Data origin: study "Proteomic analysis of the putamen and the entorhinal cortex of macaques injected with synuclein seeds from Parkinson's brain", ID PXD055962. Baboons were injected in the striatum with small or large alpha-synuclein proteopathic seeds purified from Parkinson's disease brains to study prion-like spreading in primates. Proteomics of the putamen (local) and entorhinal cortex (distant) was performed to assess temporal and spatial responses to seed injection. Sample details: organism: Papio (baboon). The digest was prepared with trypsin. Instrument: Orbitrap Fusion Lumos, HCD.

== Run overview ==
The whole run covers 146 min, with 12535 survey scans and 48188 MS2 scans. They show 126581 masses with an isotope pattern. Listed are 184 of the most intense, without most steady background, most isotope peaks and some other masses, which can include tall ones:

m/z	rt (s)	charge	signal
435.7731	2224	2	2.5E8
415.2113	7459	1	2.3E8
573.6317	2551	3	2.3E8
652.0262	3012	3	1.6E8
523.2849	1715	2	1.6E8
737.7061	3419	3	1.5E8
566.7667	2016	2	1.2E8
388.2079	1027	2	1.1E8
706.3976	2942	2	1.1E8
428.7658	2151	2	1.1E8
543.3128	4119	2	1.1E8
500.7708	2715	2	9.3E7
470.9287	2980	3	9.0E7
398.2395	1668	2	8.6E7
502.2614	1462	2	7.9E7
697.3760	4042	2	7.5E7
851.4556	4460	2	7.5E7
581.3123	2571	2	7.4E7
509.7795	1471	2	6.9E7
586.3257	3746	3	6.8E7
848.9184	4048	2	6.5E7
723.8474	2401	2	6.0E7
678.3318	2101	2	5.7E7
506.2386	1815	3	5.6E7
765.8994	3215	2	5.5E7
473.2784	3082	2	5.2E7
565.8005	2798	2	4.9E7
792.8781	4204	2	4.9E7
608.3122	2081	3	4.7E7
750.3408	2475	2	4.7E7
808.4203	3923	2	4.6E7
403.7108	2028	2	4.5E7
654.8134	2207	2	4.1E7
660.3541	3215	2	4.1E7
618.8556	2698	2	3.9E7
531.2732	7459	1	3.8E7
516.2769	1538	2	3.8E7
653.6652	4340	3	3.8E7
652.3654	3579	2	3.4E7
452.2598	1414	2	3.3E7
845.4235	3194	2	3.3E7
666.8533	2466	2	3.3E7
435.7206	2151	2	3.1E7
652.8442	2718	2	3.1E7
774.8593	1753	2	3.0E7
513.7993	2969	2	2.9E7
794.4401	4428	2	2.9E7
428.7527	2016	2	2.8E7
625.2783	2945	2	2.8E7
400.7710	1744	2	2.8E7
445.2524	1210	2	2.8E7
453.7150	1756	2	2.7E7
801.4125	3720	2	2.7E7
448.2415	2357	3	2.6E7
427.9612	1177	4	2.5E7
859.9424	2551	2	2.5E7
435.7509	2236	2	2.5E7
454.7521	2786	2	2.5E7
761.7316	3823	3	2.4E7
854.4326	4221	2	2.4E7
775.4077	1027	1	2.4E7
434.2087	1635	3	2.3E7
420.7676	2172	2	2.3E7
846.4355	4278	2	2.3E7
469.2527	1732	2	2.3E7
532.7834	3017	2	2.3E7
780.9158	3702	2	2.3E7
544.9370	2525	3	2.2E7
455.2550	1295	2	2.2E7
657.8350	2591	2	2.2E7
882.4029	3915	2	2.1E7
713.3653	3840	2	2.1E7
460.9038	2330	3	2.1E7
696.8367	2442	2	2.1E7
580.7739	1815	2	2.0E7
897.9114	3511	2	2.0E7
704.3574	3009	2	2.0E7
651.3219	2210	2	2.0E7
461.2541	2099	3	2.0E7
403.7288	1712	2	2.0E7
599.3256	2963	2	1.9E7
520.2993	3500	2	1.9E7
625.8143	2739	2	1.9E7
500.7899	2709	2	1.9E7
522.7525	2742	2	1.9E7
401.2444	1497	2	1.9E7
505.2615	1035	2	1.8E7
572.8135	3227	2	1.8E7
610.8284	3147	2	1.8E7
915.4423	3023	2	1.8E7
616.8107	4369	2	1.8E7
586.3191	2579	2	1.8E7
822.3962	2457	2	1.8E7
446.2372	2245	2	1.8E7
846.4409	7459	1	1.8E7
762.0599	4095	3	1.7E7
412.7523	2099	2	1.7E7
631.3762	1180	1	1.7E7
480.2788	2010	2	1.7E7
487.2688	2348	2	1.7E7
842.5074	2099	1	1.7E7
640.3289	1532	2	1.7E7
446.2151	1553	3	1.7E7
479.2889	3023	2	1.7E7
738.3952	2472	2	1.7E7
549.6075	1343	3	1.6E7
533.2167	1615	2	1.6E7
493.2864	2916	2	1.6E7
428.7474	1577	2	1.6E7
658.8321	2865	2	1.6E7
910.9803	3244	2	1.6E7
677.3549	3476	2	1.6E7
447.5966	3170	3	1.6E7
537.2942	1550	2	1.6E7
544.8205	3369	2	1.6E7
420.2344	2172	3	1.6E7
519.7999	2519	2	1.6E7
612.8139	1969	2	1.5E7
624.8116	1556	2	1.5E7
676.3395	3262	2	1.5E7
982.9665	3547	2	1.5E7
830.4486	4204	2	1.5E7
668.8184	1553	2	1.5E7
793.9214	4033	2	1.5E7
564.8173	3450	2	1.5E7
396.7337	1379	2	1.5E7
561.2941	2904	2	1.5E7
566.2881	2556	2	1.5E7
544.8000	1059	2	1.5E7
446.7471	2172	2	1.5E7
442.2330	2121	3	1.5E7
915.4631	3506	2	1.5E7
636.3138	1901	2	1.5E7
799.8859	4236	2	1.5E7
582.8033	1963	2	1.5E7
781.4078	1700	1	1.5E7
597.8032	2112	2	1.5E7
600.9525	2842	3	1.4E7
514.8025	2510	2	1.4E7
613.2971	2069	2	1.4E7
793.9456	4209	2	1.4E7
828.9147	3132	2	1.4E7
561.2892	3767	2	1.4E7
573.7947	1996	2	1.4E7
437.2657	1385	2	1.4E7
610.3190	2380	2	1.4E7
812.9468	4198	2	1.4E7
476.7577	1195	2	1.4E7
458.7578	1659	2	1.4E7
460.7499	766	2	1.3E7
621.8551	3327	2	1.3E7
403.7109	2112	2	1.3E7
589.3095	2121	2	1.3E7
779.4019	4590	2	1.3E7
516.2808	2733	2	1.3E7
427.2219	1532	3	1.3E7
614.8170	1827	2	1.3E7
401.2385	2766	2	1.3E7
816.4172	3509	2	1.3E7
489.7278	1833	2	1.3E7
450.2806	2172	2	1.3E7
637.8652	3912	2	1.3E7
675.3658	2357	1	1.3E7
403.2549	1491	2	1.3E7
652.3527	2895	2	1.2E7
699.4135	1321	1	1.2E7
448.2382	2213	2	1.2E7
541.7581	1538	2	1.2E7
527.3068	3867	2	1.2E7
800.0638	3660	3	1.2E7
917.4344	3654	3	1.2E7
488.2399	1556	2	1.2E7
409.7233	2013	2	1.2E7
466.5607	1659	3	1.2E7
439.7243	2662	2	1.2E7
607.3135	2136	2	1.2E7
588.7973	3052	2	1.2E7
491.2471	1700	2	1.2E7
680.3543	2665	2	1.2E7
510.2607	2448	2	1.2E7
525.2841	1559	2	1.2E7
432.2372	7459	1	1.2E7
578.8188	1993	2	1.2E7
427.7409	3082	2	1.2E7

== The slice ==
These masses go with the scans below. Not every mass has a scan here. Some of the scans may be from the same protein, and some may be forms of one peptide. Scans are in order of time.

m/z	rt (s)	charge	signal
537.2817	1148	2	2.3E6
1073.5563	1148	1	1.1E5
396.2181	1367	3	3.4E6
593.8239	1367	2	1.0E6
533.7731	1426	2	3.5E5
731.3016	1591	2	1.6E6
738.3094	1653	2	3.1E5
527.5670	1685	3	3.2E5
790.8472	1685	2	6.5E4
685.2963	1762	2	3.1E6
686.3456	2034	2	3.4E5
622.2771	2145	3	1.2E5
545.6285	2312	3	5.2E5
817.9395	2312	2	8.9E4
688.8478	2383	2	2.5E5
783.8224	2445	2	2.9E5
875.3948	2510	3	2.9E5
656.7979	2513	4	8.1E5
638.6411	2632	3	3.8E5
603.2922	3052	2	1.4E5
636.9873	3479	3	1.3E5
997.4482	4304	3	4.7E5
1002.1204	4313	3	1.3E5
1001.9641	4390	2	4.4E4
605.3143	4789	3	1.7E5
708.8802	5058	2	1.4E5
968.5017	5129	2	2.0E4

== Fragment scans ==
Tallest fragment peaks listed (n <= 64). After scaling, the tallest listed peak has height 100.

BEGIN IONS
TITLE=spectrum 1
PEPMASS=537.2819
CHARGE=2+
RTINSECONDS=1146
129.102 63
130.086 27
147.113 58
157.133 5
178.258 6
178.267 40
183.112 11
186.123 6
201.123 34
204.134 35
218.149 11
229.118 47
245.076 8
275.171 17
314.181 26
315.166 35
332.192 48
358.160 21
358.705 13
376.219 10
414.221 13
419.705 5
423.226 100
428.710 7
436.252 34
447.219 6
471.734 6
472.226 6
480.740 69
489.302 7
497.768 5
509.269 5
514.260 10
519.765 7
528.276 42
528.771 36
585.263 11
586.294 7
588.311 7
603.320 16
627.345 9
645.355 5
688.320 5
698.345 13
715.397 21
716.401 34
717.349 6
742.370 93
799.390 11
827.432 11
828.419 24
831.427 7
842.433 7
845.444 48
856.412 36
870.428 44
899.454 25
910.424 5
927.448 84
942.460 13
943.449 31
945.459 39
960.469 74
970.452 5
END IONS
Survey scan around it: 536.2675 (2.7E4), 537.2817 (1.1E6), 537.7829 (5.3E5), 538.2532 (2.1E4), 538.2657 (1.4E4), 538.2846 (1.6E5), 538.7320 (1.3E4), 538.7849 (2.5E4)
Interpreted peaks: 147.11 [y1 +K], 204.13 [y2 +G], 332.19 [y3 +Q], 447.22 [y4 +D], 603.32 [y5 +R], 716.40 [y6 +L], 358.71 [y6^2], 845.44 [y7 +E], 423.23 [y7^2], 960.47 [y8 +D], 480.74 [y8^2], 229.12 [b2 +LD], 358.16 [b3 +E], 627.35 [b5 +LR], 742.37 [b6 +D], 870.43 [b7 +Q], 927.45 [b8 +G], 129.10 [y1-18], 130.09 [y1-17], 186.12 [y2-18], 314.18 [y3-18], 315.17 [y3-17], 586.29 [y5-17], 827.43 [y7-18], 828.42 [y7-17], 414.22 [y7-18^2], 942.46 [y8-18], 943.45 [y8-17], 471.73 [y8-18^2], 472.23 [y8-17^2], 910.42 [b8-17], 201.12 [a2], 842.43 [a7], 899.45 [a8], 528.28 [parent-18^2], 528.77 [parent-17^2], 245.08 [internal-DE], 514.26 [internal-DELR]
Top candidate: LDELRDQGK (near certain)

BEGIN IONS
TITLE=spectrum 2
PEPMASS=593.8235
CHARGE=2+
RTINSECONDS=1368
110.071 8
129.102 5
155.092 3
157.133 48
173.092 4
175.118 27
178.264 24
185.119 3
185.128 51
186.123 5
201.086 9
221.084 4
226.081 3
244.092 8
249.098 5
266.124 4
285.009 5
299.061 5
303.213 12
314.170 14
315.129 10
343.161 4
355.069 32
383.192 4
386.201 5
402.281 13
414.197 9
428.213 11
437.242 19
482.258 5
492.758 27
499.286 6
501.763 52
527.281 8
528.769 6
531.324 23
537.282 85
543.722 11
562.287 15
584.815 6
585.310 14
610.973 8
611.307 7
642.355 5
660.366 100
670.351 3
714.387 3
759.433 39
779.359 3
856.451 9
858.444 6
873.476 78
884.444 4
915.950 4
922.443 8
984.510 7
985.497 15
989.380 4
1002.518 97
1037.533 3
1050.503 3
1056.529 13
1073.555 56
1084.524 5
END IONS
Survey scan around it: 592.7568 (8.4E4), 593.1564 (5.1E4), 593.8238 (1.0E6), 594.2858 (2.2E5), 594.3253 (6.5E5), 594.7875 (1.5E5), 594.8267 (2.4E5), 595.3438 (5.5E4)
Interpreted peaks: 175.12 [y1 +R], 303.21 [y2 +K], 402.28 [y3 +V], 531.32 [y4 +E], 660.37 [y5 +E], 759.43 [y6 +V], 873.48 [y7 +N], 437.24 [y7^2], 1002.52 [y8 +E], 501.76 [y8^2], 1073.56 [y9 +A], 537.28 [y9^2], 185.13 [b2 +IA], 314.17 [b3 +E], 428.21 [b4 +N], 527.28 [b5 +V], 642.36 [y5-18], 856.45 [y7-17], 984.51 [y8-18], 985.50 [y8-17], 492.76 [y8-18^2], 1056.53 [y9-17], 528.77 [y9-17^2], 157.13 [a2], 499.29 [a5], 584.82 [parent-18^2], 585.31 [parent-17^2], 173.09 [internal-AE-28], 201.09 [internal-AE], 226.08 [internal-EN-18], 244.09 [internal-EN], 315.13 [internal-AEN], 343.16 [internal-ENV], 414.20 [internal-AENV]
Top candidate: IAENVEEVKR (near certain)

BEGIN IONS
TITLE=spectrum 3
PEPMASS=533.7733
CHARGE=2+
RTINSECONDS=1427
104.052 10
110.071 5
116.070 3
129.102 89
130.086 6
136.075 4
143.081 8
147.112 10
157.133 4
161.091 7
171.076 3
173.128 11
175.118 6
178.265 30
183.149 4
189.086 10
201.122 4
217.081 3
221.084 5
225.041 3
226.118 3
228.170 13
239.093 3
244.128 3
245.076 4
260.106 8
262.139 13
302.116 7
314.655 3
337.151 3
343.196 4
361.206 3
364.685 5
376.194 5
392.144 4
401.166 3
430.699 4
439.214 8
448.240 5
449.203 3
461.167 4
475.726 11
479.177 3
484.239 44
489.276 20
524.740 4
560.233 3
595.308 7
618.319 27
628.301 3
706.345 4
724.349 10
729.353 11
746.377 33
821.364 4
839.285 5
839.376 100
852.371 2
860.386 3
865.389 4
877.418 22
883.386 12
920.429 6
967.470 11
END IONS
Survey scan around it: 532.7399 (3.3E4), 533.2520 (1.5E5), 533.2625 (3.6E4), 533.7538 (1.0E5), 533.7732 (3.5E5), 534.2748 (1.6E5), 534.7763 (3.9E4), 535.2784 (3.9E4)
Interpreted peaks: 147.11 [y1 +K], 262.14 [y2 +D], 361.21 [y3 +V], 448.24 [y4 +S], 595.31 [y5 +F], 724.35 [y6 +E], 839.38 [y7 +D], 967.47 [y8 +K], 484.24 [y8^2], 228.17 [b2 +VK], 343.20 [b3 +D], 706.35 [b6 +EFS], 920.43 [b8 +VD], 129.10 [y1-18], 130.09 [y1-17], 244.13 [y2-18], 821.36 [y7-18], 475.73 [y8-17^2], 392.14 [internal-DEF], 449.20 [internal-FSVD], 479.18 [internal-DEFS]
Top candidate: VKDEFSVDK (near certain)

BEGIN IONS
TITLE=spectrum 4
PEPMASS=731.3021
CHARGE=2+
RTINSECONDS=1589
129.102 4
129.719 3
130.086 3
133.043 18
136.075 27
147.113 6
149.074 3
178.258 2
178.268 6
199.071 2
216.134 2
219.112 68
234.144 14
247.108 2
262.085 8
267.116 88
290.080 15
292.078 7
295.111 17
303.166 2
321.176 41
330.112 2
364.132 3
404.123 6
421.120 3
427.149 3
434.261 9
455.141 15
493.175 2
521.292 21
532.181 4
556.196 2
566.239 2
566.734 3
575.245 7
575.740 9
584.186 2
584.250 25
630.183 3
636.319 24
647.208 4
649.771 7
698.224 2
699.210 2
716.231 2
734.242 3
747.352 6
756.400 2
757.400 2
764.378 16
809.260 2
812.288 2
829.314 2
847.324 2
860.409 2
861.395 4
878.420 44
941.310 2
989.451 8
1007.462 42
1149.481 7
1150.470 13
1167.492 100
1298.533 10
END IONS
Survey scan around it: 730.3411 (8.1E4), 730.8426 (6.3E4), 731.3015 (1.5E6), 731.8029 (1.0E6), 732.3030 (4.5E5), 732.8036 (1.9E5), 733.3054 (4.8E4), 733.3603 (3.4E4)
Interpreted peaks: 147.11 [y1 +K], 234.14 [y2 +S], 321.18 [y3 +S], 434.26 [y4 +I], 521.29 [y5 +S], 636.32 [y6 +D], 764.38 [y7 +Q], 878.42 [y8 +N], 1007.46 [y9 +E], 1167.49 [y10 +C[Carbamidomethyl]], 584.25 [y10^2], 1298.53 [y11 +M], 649.77 [y11^2], 295.11 [b2 +YM], 455.14 [b3 +C[Carbamidomethyl]], 584.19 [b4 +E], 698.22 [b5 +N], 941.31 [b7 +QD], 129.10 [y1-18], 130.09 [y1-17], 216.13 [y2-18], 303.17 [y3-18], 747.35 [y7-17], 860.41 [y8-18], 861.40 [y8-17], 989.45 [y9-18], 1149.48 [y10-18], 1150.47 [y10-17], 575.25 [y10-18^2], 575.74 [y10-17^2], 809.26 [b6-17], 267.12 [a2], 427.15 [a3], 262.09 [internal-C[Carbamidomethyl]E-28], 290.08 [internal-C[Carbamidomethyl]E], 292.08 [internal-MC[Carbamidomethyl]], 404.12 [internal-C[Carbamidomethyl]EN], 421.12 [internal-MC[Carbamidomethyl]E], 532.18 [internal-C[Carbamidomethyl]ENQ], 133.04 [imm C(cam)], 136.08 [imm Y]
Top candidate: YMC[Carbamidomethyl]ENQDSISSK (near certain)

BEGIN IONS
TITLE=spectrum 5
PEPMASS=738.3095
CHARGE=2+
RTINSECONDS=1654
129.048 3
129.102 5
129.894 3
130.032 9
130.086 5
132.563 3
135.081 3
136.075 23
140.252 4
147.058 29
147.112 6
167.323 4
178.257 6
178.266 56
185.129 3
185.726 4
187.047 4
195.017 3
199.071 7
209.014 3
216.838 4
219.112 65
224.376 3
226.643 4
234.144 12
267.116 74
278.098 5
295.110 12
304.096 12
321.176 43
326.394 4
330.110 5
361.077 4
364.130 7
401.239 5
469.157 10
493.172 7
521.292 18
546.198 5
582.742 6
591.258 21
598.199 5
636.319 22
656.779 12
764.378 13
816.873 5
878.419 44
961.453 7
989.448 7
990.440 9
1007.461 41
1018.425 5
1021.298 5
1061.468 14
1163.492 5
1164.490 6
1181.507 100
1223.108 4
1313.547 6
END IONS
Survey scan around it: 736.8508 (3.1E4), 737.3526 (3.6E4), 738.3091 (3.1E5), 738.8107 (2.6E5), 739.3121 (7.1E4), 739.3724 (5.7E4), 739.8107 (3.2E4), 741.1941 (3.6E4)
Relative to scan 4, the neutral mass is about 14.01 Da heavier. Recurring here: that scan's y1, y2, y3, y5, y6, y7, y8 and y9. Moved by the same mass, divided by the ion's charge: that scan's b3 to 469.16, b4 to 598.20, y10 to 1181.51, y10^2 to 591.26, y11^2 to 656.78.
Interpreted peaks: 147.11 [y1 +K], 234.14 [y2 +S], 321.18 [y3 +S], 521.29 [y5 +SI], 636.32 [y6 +D], 764.38 [y7 +Q], 878.42 [y8 +N], 1007.46 [y9 +E], 1181.51 [y10 +C[Propionamide]], 591.26 [y10^2], 656.78 [y11^2 +M], 295.11 [b2 +YM], 469.16 [b3 +C[Propionamide]], 598.20 [b4 +E], 129.10 [y1-18], 130.09 [y1-17], 989.45 [y9-18], 990.44 [y9-17], 1163.49 [y10-18], 1164.49 [y10-17], 582.74 [y10-17^2], 267.12 [a2], 304.10 [internal-C[Propionamide]E], 546.20 [internal-C[Propionamide]ENQ], 136.08 [imm Y]
Top candidate: YMC[Propionamide]ENQDSISSK (very likely)

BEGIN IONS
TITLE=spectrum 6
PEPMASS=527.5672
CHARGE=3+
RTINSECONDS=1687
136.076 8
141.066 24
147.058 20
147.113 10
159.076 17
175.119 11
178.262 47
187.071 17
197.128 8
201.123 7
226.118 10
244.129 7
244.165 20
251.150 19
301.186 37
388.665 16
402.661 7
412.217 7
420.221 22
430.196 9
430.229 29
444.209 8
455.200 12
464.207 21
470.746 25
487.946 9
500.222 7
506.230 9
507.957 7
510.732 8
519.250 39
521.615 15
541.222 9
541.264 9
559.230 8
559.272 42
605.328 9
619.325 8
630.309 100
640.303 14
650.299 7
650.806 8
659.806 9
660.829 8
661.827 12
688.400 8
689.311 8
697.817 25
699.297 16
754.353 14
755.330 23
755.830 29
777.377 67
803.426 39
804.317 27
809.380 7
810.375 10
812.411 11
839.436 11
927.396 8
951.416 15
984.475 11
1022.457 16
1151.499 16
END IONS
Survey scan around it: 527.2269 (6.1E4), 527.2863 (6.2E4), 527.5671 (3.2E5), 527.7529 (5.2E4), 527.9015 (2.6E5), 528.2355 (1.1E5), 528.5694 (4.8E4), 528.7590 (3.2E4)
Interpreted peaks: 147.11 [y1 +K], 244.17 [y2 +P], 301.19 [y3 +G], 430.23 [y4 +E], 559.27 [y5 +E], 630.31 [y6 +A], 777.38 [y7 +F], 951.42 [y8 +C[Propionamide]], 1022.46 [y9 +A], 1151.50 [y10 +E], 640.30 [y11^2 +K], 697.82 [y12^2 +D], 755.33 [y13^2 +D], 187.07 [b2 +AD], 430.20 [b4 +DK], 559.23 [b5 +E], 804.32 [b7 +AC[Propionamide]], 402.66 [b7^2], 412.22 [y4-18], 541.26 [y5-18], 541.22 [b5-18], 159.08 [a2], 244.13 [internal-DK], 444.21 [internal-DKEA], 755.83 [y13^2 13C]
Top candidate: ADDKEAC[Propionamide]FAEEGPK (very likely)

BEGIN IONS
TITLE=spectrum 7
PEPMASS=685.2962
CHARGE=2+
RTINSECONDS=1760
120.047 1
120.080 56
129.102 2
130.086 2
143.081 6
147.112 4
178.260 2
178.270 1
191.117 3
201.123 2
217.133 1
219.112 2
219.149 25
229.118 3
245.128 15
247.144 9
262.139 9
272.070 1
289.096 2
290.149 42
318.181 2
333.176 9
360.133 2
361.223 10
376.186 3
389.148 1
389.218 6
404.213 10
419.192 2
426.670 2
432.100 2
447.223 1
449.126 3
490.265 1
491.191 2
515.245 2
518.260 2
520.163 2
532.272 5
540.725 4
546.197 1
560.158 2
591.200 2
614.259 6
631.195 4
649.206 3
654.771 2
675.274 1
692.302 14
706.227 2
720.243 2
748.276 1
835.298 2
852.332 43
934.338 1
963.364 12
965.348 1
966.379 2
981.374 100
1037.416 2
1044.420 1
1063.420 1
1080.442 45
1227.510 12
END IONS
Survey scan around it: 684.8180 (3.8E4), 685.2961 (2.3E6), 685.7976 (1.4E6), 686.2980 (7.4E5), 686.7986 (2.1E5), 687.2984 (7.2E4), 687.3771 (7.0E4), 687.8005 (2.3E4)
Interpreted peaks: 147.11 [y1 +K], 262.14 [y2 +D], 333.18 [y3 +A], 404.21 [y4 +A], 532.27 [y5 +Q], 692.30 [y6 +C[Carbamidomethyl]], 852.33 [y7 +C[Carbamidomethyl]], 426.67 [y7^2], 981.37 [y8 +E], 491.19 [y8^2], 1080.44 [y9 +V], 540.73 [y9^2], 1227.51 [y10 +F], 614.26 [y10^2], 143.08 [b2 +AA], 290.15 [b3 +F], 389.22 [b4 +V], 518.26 [b5 +E], 966.38 [b8 +C[Carbamidomethyl]C[Carbamidomethyl]Q], 1037.42 [b9 +A], 129.10 [y1-18], 130.09 [y1-17], 515.25 [y5-17], 675.27 [y6-17], 835.30 [y7-17], 963.36 [y8-18], 1063.42 [y9-17], 361.22 [a4], 490.27 [a5], 191.12 [internal-AF-28], 201.12 [internal-VE-28], 219.11 [internal-AF], 219.15 [internal-FV-28], 229.12 [internal-VE], 247.14 [internal-FV], 289.10 [internal-C[Carbamidomethyl]Q], 318.18 [internal-AFV], 360.13 [internal-C[Carbamidomethyl]QA], 376.19 [internal-FVE], 389.15 [internal-VEC[Carbamidomethyl]], 447.22 [internal-AFVE], 449.13 [internal-C[Carbamidomethyl]C[Carbamidomethyl]Q], 520.16 [internal-C[Carbamidomethyl]C[Carbamidomethyl]QA], 120.08 [imm F]
Top candidate: AAFVEC[Carbamidomethyl]C[Carbamidomethyl]QAADK (near certain)

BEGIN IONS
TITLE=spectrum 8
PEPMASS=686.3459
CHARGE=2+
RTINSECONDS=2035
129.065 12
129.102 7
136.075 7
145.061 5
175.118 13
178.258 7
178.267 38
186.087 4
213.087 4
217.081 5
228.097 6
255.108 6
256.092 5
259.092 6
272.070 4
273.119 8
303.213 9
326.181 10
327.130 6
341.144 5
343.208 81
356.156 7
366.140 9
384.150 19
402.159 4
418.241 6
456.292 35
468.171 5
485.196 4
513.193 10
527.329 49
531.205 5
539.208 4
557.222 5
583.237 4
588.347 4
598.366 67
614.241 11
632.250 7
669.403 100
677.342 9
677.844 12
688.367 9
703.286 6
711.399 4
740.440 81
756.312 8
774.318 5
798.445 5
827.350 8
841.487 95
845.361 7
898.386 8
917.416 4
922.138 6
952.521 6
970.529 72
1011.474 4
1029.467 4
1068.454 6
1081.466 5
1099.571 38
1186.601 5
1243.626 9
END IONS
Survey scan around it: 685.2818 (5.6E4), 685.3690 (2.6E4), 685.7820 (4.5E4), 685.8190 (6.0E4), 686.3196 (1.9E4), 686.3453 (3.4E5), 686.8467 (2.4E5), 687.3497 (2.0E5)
Interpreted peaks: 175.12 [y1 +R], 841.49 [y7], 970.53 [y8 +E], 1099.57 [y9 +E], 1186.60 [y10 +S], 186.09 [b2 +GQ], 273.12 [b3 +S], 402.16 [b4 +E], 531.21 [b5 +E], 952.52 [y8-18], 255.11 [b3-18], 256.09 [b3-17], 384.15 [b4-18], 513.19 [b5-18], 677.34 [parent-18^2], 677.84 [parent-18^2 13C]
Top candidate: GQSEELQPLSQR (very likely)

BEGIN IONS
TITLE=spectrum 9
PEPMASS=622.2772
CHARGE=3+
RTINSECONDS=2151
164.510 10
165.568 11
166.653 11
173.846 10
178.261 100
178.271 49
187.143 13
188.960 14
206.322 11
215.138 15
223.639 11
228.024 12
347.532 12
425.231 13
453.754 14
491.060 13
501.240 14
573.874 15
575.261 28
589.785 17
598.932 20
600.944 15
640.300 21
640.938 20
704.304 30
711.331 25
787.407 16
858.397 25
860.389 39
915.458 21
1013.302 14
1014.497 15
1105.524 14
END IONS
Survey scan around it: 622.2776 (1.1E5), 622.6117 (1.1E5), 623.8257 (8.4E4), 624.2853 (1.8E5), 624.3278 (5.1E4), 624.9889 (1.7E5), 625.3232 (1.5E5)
Interpreted peaks: 575.26 [y5], 704.30 [y6 +E], 860.39 [y8 +GV], 640.30 [b6], 711.33 [b7 +A], 858.40 [b8 +F], 600.94 [parent-64^3]
Top candidate: APQEVDAFM[Oxidation]GVESGHM[Oxidation]K (very likely)

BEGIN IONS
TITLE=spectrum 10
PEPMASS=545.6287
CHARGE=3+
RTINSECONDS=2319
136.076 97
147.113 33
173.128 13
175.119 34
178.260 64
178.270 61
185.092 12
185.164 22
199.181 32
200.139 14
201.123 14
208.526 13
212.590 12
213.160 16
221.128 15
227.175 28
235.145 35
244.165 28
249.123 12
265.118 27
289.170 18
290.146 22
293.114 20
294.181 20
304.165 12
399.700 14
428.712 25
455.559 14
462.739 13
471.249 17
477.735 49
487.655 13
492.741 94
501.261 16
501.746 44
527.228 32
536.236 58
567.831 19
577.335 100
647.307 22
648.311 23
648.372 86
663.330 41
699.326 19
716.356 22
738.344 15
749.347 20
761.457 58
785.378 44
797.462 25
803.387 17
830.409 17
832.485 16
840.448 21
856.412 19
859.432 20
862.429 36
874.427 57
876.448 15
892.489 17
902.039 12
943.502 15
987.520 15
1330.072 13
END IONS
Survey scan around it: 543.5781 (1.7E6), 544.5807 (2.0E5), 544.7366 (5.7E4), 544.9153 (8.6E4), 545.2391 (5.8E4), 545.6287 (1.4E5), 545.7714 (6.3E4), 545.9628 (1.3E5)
Interpreted peaks: 147.11 [y1 +K], 294.18 [y2 +F], 577.34 [y5 +PSV], 289.17 [y5^2], 648.37 [y6 +A], 761.46 [y7 +L], 716.36 [b8], 803.39 [b9 +S], 874.43 [b10 +A], 987.52 [b11 +L], 699.33 [b8-17], 785.38 [b9-18], 856.41 [b10-18], 428.71 [b10-18^2]
Top candidate: KTTAAGGESALAPSVFK (very likely)

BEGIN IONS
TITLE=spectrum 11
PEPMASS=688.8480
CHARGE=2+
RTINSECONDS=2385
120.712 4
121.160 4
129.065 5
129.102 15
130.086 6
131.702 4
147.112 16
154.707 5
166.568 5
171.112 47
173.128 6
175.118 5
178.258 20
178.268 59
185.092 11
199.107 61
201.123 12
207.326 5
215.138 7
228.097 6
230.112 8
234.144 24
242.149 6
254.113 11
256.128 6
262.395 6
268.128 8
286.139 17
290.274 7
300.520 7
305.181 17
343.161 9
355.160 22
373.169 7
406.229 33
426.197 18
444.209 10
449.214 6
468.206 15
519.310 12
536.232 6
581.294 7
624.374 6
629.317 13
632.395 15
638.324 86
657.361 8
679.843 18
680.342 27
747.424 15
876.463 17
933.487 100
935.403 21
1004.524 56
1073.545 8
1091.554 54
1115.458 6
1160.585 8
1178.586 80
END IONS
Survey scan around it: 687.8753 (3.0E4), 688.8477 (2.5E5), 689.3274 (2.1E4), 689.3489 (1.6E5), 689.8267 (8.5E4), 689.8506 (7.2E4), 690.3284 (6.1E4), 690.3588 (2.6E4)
Interpreted peaks: 147.11 [y1 +K], 234.14 [y2 +S], 305.18 [y3 +A], 406.23 [y4 +T], 519.31 [y5 +L], 632.40 [y6 +L], 747.42 [y7 +D], 876.46 [y8 +E], 933.49 [y9 +G], 1004.52 [y10 +A], 1091.55 [y11 +S], 1178.59 [y12 +S], 638.32 [y13^2 +P], 199.11 [b2 +TP], 286.14 [b3 +S], 373.17 [b4 +S], 444.21 [b5 +A], 129.10 [y1-18], 130.09 [y1-17], 1073.55 [y11-18], 1160.59 [y12-18], 629.32 [y13-18^2], 268.13 [b3-18], 355.16 [b4-18], 426.20 [b5-18], 171.11 [a2], 679.84 [parent-18^2], 129.07 [internal-AG], 185.09 [internal-PS], 215.14 [internal-LT], 343.16 [internal-PSSA], 680.34 [parent-18^2 13C]
Top candidate: TPSSAGEDLLTASK (near certain)

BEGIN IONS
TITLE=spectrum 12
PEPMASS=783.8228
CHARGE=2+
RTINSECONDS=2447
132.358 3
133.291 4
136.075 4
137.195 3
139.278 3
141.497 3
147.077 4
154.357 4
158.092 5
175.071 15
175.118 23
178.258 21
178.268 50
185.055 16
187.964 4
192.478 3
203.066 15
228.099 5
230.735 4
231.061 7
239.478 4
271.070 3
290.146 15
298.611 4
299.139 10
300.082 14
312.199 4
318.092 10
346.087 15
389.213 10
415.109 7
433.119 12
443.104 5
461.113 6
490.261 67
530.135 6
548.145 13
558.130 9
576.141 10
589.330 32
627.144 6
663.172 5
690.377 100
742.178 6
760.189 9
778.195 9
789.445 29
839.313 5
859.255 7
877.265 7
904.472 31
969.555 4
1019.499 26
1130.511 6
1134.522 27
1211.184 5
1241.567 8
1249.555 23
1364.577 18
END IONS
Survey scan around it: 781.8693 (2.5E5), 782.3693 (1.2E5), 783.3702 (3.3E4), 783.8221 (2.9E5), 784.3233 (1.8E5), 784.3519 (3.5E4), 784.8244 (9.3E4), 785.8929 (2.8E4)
Interpreted peaks: 175.12 [y1 +R], 290.15 [y2 +D], 389.21 [y3 +V], 490.26 [y4 +T], 589.33 [y5 +V], 690.38 [y6 +T], 789.45 [y7 +V], 904.47 [y8 +D], 1019.50 [y9 +D], 1134.52 [y10 +D], 1249.56 [y11 +D], 1364.58 [y12 +D], 203.07 [b2 +DS], 318.09 [b3 +D], 433.12 [b4 +D], 548.15 [b5 +D], 663.17 [b6 +D], 778.20 [b7 +D], 877.27 [b8 +V], 158.09 [y1-17], 185.06 [b2-18], 300.08 [b3-18], 415.11 [b4-18], 530.14 [b5-18], 760.19 [b7-18], 859.26 [b8-18], 175.07 [a2], 231.06 [internal-DD], 346.09 [internal-DDD], 461.11 [internal-DDDD]
Top candidate: DSDDDDDVTVTVDR (near certain)

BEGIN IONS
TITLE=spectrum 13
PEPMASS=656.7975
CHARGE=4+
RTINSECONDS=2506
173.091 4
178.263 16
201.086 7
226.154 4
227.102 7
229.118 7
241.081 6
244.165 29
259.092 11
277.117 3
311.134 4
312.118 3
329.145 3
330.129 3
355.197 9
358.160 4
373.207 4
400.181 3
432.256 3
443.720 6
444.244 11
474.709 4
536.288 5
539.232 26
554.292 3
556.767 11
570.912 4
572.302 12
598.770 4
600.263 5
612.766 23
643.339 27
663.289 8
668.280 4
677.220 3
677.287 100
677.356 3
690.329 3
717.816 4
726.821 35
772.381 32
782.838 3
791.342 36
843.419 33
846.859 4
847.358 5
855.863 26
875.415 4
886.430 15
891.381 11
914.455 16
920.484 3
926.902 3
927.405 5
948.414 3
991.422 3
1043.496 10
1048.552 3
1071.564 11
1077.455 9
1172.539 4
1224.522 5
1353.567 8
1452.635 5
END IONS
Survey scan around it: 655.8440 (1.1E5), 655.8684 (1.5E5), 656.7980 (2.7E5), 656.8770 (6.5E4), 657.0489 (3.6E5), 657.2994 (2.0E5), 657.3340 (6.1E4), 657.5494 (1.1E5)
Interpreted peaks: 244.17 [y2 +PK], 373.21 [y3 +E], 444.24 [y4 +A], 572.30 [y5 +Q], 643.34 [y6 +A], 772.38 [y7 +E], 843.42 [y8 +A], 914.46 [y9 +A], 1043.50 [y10 +E], 1172.54 [y11 +E], 690.33 [b6], 948.41 [b8 +EE], 474.71 [b8^2], 1077.46 [b9 +E], 539.23 [b9^2], 1224.52 [b10 +F], 612.77 [b10^2], 1353.57 [b11 +E], 677.29 [b11^2], 1452.64 [b12 +V], 726.82 [b12^2], 791.34 [b13^2 +E], 855.86 [b14^2 +E], 570.91 [b14^3], 891.38 [b15^2 +A], 926.90 [b16^2 +A], 991.42 [b17^2 +E], 226.15 [y2-18], 355.20 [y3-18], 554.29 [y5-18], 668.28 [b11-18^2], 717.82 [b12-18^2], 846.86 [b14-18^2], 847.36 [b14-17^2], 173.09 [internal-EA-28], 201.09 [internal-EA], 227.10 [internal-EP], 229.12 [internal-EV], 241.08 [internal-EE-18], 259.09 [internal-EE], 277.12 [internal-EF], 311.13 [internal-EAQ-18], 312.12 [internal-EEA-18], 329.15 [internal-EAQ], 330.13 [internal-EEA], 358.16 [internal-EVE], 400.18 [internal-AEAQ], 927.41 [b16^2 13C]
Top candidate: RPSPHDEEEFEVEEAAEAQAEPK (near certain)

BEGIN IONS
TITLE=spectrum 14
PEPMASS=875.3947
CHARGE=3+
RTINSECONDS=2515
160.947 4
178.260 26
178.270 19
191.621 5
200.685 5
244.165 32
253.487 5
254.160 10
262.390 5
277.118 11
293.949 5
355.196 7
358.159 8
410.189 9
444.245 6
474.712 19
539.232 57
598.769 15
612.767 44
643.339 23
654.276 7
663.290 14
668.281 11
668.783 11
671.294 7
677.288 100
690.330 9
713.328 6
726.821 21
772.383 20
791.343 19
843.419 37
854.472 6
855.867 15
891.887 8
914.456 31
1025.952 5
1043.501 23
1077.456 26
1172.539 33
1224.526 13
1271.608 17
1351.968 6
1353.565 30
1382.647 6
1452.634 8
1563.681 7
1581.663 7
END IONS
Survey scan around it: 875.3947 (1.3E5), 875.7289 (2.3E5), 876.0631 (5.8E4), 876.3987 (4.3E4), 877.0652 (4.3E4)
The same neutral mass as scan 13, in a different charge state and at about the same time. Shared peaks include that scan's y2, y4, y6, y7, y8, y9, y10 and y11.
Interpreted peaks: 244.17 [y2 +PK], 444.25 [y4 +AE], 643.34 [y6 +AQ], 772.38 [y7 +E], 843.42 [y8 +A], 914.46 [y9 +A], 1043.50 [y10 +E], 1172.54 [y11 +E], 1271.61 [y12 +V], 254.16 [b2 +RP], 690.33 [b6], 410.19 [b7^2 +E], 474.71 [b8^2 +E], 1077.46 [b9 +E], 539.23 [b9^2], 1224.53 [b10 +F], 612.77 [b10^2], 1353.57 [b11 +E], 677.29 [b11^2], 1452.63 [b12 +V], 726.82 [b12^2], 791.34 [b13^2 +E], 855.87 [b14^2 +E], 355.20 [y3-18], 1382.65 [y13-18], 668.28 [b11-18^2], 1563.68 [b13-18], 277.12 [internal-EF], 358.16 [internal-EVE], 668.78 [b11-18^2 13C]
Top candidate: RPSPHDEEEFEVEEAAEAQAEPK (near certain)

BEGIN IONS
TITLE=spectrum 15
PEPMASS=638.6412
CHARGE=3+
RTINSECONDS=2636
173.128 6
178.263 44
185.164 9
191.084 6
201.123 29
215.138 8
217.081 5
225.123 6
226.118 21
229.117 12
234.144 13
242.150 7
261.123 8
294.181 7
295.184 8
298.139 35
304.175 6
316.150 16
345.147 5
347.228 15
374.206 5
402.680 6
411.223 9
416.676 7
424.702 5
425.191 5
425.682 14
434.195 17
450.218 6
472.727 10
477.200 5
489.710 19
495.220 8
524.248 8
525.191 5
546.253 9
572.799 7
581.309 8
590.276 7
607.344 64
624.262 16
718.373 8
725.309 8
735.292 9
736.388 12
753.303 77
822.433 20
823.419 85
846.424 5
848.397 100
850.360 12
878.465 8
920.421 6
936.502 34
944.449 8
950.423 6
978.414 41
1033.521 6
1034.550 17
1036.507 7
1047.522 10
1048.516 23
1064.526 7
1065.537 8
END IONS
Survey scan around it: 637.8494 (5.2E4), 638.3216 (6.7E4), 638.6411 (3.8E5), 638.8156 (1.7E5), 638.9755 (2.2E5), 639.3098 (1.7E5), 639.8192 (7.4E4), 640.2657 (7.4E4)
Interpreted peaks: 234.14 [y2 +SK], 347.23 [y3 +L], 607.34 [y5 +PY], 304.18 [y5^2], 736.39 [y6 +E], 823.42 [y7 +S], 936.50 [y8 +L], 581.31 [y10^2 +PQ], 229.12 [b2 +LD], 495.22 [b4 +HE], 624.26 [b5 +E], 753.30 [b6 +E], 850.36 [b7 +P], 425.68 [b7^2], 978.41 [b8 +Q], 489.71 [b8^2], 546.25 [b9^2 +L], 718.37 [y6-18], 572.80 [y10-17^2], 735.29 [b6-18], 416.68 [b7-18^2], 201.12 [a2], 725.31 [a6], 950.42 [a8], 217.08 [internal-SE], 226.12 [internal-PQ], 242.15 [internal-QL], 261.12 [internal-PY], 374.21 [internal-PYL], 477.20 [internal-SEPY], 525.19 [internal-HEEE]
Top candidate: LDHEEEPQLSEPYLSK (near certain)
Likely also present: DLSIPTEASSEK, 2+, precursor 638.82. Ions: 316.15 [b3], 450.22 [y4], 848.40 [y8], 1048.52 [y10]

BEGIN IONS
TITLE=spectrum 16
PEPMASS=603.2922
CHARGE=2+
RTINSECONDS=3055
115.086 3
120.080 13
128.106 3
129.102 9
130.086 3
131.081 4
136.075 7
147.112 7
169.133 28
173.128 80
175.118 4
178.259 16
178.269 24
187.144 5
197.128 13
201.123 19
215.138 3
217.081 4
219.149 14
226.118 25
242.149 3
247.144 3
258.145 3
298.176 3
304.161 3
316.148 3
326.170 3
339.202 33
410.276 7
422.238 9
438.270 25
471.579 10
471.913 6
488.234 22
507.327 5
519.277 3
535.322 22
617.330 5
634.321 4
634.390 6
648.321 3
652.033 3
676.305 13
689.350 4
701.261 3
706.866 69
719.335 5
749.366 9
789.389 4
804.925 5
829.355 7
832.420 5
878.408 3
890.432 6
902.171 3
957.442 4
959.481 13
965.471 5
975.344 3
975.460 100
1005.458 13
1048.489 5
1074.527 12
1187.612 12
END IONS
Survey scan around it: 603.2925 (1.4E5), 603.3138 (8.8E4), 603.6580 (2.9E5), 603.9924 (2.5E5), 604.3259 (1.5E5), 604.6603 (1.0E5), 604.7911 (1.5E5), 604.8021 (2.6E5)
Interpreted peaks: 175.12 [y1 +R], 304.16 [y2 +E], 676.31 [y5 +GWE], 789.39 [y6 +L], 890.43 [y7 +T], 1005.46 [y8 +D], 201.12 [b2 +SL], 316.15 [b3 +D], 173.13 [a2]
Top candidate: SLDTLGWEER (near certain)
Likely also present: SLPVPQLVPETEDEKK, 3+, precursor 603.66. Ions: 147.11 [y1], 298.18 [b3], 519.28 [y4], 648.32 [y5], 749.37 [y6], 878.41 [y7], 975.46 [y8], 1074.53 [y9], 1187.61 [y10]

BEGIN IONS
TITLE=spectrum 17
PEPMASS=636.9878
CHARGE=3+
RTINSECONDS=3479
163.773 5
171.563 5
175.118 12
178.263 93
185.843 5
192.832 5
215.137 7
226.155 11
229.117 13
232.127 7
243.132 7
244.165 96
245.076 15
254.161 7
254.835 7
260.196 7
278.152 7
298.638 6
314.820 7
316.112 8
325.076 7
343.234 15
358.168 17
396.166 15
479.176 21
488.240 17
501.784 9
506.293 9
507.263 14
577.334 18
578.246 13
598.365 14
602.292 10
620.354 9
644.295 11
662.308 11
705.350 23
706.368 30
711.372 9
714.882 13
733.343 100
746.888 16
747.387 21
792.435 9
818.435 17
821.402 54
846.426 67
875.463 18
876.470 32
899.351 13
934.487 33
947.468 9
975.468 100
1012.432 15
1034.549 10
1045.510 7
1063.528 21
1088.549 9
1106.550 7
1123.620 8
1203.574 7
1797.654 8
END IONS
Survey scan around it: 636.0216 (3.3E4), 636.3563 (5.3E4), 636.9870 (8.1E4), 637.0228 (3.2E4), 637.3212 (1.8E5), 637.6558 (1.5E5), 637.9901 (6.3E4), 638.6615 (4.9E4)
Interpreted peaks: 244.17 [y2 +PK], 343.23 [y3 +V], 506.29 [y4 +Y], 577.33 [y5 +A], 706.37 [y6 +E], 821.40 [y7 +D], 934.49 [y8 +L], 1063.53 [y9 +E], 662.31 [b5], 733.34 [b6 +A], 846.43 [b7 +L], 975.47 [b8 +E], 488.24 [b8^2], 1088.55 [b9 +L], 1203.57 [b10 +D], 602.29 [b10^2], 226.16 [y2-18], 1045.51 [y9-18], 644.30 [b5-18], 358.17 [b6-18^2], 705.35 [a6], 818.44 [a7], 947.47 [a8], 215.14 [internal-LE-28], 229.12 [internal-LD], 243.13 [internal-LE], 245.08 [internal-DE], 316.11 [internal-DEA], 479.18 [internal-DEAY]
Top candidate: R[Methyl]PC[Carbamidomethyl]FSALELDEAYVPK (likely)

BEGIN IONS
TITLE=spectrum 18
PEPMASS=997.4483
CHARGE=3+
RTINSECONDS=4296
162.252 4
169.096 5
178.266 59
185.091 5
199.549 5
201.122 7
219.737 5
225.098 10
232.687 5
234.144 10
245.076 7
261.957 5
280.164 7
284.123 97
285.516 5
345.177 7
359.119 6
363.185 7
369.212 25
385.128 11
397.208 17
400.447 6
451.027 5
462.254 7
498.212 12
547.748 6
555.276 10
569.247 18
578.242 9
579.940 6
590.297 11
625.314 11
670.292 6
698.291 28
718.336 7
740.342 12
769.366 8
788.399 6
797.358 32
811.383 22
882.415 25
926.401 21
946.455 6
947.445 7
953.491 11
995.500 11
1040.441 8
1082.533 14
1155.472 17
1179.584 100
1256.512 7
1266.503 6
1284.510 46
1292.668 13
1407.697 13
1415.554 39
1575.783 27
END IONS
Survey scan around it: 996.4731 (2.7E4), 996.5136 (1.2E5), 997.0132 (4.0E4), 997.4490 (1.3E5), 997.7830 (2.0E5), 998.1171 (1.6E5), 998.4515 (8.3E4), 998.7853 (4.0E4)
Interpreted peaks: 234.14 [y2 +SK], 363.19 [y3 +E], 462.25 [y4 +V], 625.31 [y5 +Y], 740.34 [y6 +D], 811.38 [y7 +A], 882.42 [y8 +A], 995.50 [y9 +L], 1082.53 [y10 +S], 1179.58 [y11 +P], 590.30 [y11^2], 1292.67 [y12 +L], 1407.70 [y13 +D], 1575.78 [y15 +PA], 788.40 [y15^2], 225.10 [b2 +SH], 385.13 [b3 +C[Carbamidomethyl]], 498.21 [b4 +L], 569.25 [b5 +A], 698.29 [b6 +E], 797.36 [b7 +V], 926.40 [b8 +E], 1040.44 [b9 +N], 1155.47 [b10 +D], 578.24 [b10^2], 1284.51 [b11 +E], 1415.55 [b12 +M], 345.18 [y3-18], 1266.50 [b11-18], 670.29 [a6], 769.37 [a7], 1256.51 [a11], 169.10 [internal-PA], 185.09 [internal-PS], 201.12 [internal-SL], 245.08 [internal-DE], 284.12 [internal-PAD], 359.12 [internal-END], 369.21 [internal-PSLA], 397.21 [internal-PADL], 555.28 [internal-PSLAAD]
Top candidate: SHC[Carbamidomethyl]LAEVENDEMPADLPSLAADYVESK (near certain)

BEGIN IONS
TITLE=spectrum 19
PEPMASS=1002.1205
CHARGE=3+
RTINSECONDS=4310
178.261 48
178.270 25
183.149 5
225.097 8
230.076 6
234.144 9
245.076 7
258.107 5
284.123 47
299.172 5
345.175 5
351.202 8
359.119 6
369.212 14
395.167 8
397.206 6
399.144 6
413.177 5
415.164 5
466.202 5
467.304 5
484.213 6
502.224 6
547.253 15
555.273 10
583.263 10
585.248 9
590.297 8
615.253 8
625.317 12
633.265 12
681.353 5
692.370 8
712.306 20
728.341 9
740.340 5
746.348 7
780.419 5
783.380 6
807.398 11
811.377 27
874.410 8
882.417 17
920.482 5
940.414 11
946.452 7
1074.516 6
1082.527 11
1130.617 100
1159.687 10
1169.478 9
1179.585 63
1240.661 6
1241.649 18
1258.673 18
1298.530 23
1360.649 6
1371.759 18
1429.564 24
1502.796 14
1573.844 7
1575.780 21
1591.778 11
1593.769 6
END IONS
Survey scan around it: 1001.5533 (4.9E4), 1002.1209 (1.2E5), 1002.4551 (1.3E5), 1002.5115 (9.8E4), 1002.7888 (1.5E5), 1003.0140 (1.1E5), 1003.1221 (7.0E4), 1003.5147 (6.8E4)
Compared with scan 18, the neutral mass is about 14.02 Da heavier. Shared peaks include that scan's y2, y5, y6, y8, y10, y11, y11^2 and y15. Moved by the same mass: that scan's b3 to 399.14, b5 to 583.26, b6 to 712.31, b7 to 811.38, b8 to 940.41.
Interpreted peaks: 234.14 [y2 +SK], 625.32 [y5 +YVE], 740.34 [y6 +D], 882.42 [y8 +AA], 1082.53 [y10 +SL], 1179.59 [y11 +P], 590.30 [y11^2], 1575.78 [y15], 225.10 [b2 +SH], 399.14 [b3 +C[Propionamide]], 583.26 [b5 +LA], 712.31 [b6 +E], 811.38 [b7 +V], 940.41 [b8 +E], 1169.48 [b10 +ND], 585.25 [b10^2], 1298.53 [b11 +E], 1429.56 [b12 +M], 345.18 [y3-18], 783.38 [a7], 258.11 [internal-AAD], 284.12 [internal-PAD], 359.12 [internal-END], 369.21 [internal-PSLA], 397.21 [internal-PADL], 415.16 [internal-MPAD], 555.27 [internal-PSLAAD]
Top candidate: SHC[Propionamide]LAEVENDEMPADLPSLAADYVESK (very likely)

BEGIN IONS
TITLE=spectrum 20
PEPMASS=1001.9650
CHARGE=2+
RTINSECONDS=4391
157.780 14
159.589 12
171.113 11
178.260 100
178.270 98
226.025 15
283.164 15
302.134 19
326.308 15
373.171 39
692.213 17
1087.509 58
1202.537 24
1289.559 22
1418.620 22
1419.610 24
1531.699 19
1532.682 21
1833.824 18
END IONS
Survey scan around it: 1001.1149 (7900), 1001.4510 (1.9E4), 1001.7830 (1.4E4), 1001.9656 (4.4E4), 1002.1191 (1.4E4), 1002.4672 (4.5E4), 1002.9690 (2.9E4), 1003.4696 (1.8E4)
Interpreted peaks: 1087.51 [y9], 1202.54 [y10 +D], 1289.56 [y11 +S], 1418.62 [y12 +E], 1531.70 [y13 +L], 171.11 [b2 +AV], 373.17 [b4 +SD], 302.13 [internal-VSD]
Top candidate: AVSDVLESDPYFGFEEAK (very likely)

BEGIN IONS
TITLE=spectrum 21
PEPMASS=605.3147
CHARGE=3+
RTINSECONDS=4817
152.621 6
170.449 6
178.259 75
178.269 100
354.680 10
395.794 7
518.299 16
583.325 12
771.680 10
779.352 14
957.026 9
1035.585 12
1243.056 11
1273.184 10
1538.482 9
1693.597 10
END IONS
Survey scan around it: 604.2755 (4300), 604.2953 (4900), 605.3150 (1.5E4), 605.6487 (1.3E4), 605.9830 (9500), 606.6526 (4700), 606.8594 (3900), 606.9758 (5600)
Interpreted peaks: 583.33 [y5], 1035.59 [y9], 518.30 [y9^2], 779.35 [b6]
Top candidate: HPYFYAPELLFFAAK (toss-up)

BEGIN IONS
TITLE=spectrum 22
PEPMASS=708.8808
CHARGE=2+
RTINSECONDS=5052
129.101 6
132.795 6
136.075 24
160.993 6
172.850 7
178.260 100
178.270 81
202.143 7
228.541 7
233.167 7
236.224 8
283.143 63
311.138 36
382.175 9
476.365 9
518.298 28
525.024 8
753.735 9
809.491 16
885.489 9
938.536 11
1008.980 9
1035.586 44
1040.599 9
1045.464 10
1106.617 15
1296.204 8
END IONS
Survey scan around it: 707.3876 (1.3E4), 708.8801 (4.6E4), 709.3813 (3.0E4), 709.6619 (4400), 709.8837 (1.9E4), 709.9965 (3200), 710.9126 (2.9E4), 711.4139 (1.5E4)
Interpreted peaks: 809.49 [y7], 938.54 [y8 +E], 1035.59 [y9 +P], 518.30 [y9^2], 1106.62 [y10 +A], 311.14 [b2 +FY], 382.18 [b3 +A], 129.10 [y1-18], 283.14 [a2], 136.08 [imm Y]
Top candidate: FYAPELLFFAAK (very likely)

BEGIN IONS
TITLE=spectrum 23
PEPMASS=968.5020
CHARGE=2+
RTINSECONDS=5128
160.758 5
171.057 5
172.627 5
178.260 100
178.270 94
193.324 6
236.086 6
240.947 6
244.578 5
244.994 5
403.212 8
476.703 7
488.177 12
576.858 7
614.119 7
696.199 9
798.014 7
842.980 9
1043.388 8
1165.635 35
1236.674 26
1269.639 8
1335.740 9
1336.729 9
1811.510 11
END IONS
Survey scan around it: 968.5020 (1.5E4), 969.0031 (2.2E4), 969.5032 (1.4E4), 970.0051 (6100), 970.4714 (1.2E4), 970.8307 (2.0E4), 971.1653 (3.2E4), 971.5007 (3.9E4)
Interpreted peaks: 403.21 [y3 +PMR], 1165.64 [y11], 1236.67 [y12 +A], 1335.74 [y13 +V], 488.18 [b4]
Top candidate: DEWGLVAPISPGPLTPMR (very likely)

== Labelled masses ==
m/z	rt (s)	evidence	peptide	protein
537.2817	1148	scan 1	LDELRDQGK	ALB
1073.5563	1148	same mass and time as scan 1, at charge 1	LDELRDQGK	ALB
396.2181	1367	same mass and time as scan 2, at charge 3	IAENVEEVKR	STX1A
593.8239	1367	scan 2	IAENVEEVKR	STX1A
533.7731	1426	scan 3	VKDEFSVDK	MAP2
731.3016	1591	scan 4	YMC[Carbamidomethyl]ENQDSISSK	ALB
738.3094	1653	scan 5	YMC[Propionamide]ENQDSISSK	ALB
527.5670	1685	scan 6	ADDKEAC[Propionamide]FAEEGPK	ALB
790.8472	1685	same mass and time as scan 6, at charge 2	ADDKEAC[Propionamide]FAEEGPK	ALB
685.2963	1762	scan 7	AAFVEC[Carbamidomethyl]C[Carbamidomethyl]QAADK	ALB
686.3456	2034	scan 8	GQSEELQPLSQR	EPN2
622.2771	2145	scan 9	APQEVDAFM[Oxidation]GVESGHM[Oxidation]K	MAP2
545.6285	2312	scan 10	KTTAAGGESALAPSVFK	MAP2
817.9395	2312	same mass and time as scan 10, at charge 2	KTTAAGGESALAPSVFK	MAP2
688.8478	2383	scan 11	TPSSAGEDLLTASK	MAP2
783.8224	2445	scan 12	DSDDDDDVTVTVDR	STX1A
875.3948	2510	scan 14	RPSPHDEEEFEVEEAAEAQAEPK	MAP2
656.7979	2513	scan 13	RPSPHDEEEFEVEEAAEAQAEPK	MAP2
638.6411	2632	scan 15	LDHEEEPQLSEPYLSK	GDAP1L1
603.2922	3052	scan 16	SLDTLGWEER	PANK4
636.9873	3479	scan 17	R[Methyl]PC[Carbamidomethyl]FSALELDEAYVPK (uncertain)	ALB, if the peptide is right
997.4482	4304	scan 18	SHC[Carbamidomethyl]LAEVENDEMPADLPSLAADYVESK	ALB
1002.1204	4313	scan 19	SHC[Propionamide]LAEVENDEMPADLPSLAADYVESK	ALB
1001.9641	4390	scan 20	AVSDVLESDPYFGFEEAK	PANK4
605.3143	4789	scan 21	HPYFYAPELLFFAAK (uncertain)	ALB, if the peptide is right
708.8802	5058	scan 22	FYAPELLFFAAK	ALB
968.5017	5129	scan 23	DEWGLVAPISPGPLTPMR	MAP2

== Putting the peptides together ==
- Scans 1, 4, 5, 6, 7, 18, 19 and 22: 6 peptides of Albumin (ALB, A0A096MVE5, Papio anubis). These scans cover residues 173-184, 187-198, 206-214, 287-298, 311-337 and 585-598 of its 608 residues. Scans 17 and 21 may belong here too.
- Scans 2 and 12: 2 peptides of Syntaxin-1A (STX1A, A0A096MXE1, Papio anubis). These scans cover residues 13-26 and 47-56 of its 288 residues.
- Scans 3, 9, 10, 11, 13, 14 and 23: 6 peptides of Microtubule-associated protein (MAP2, A0A8I5NUT6, Papio anubis). These scans cover residues 227-240, 358-375, 1007-1015, 1166-1182, 1404-1426 and 1587-1603 of its 1994 residues.
- Scans 16 and 20: 2 peptides of 4'-phosphopantetheine phosphatase (PANK4, A0A096MQI8, Papio anubis). These scans cover residues 569-578 and 598-615 of its 798 residues.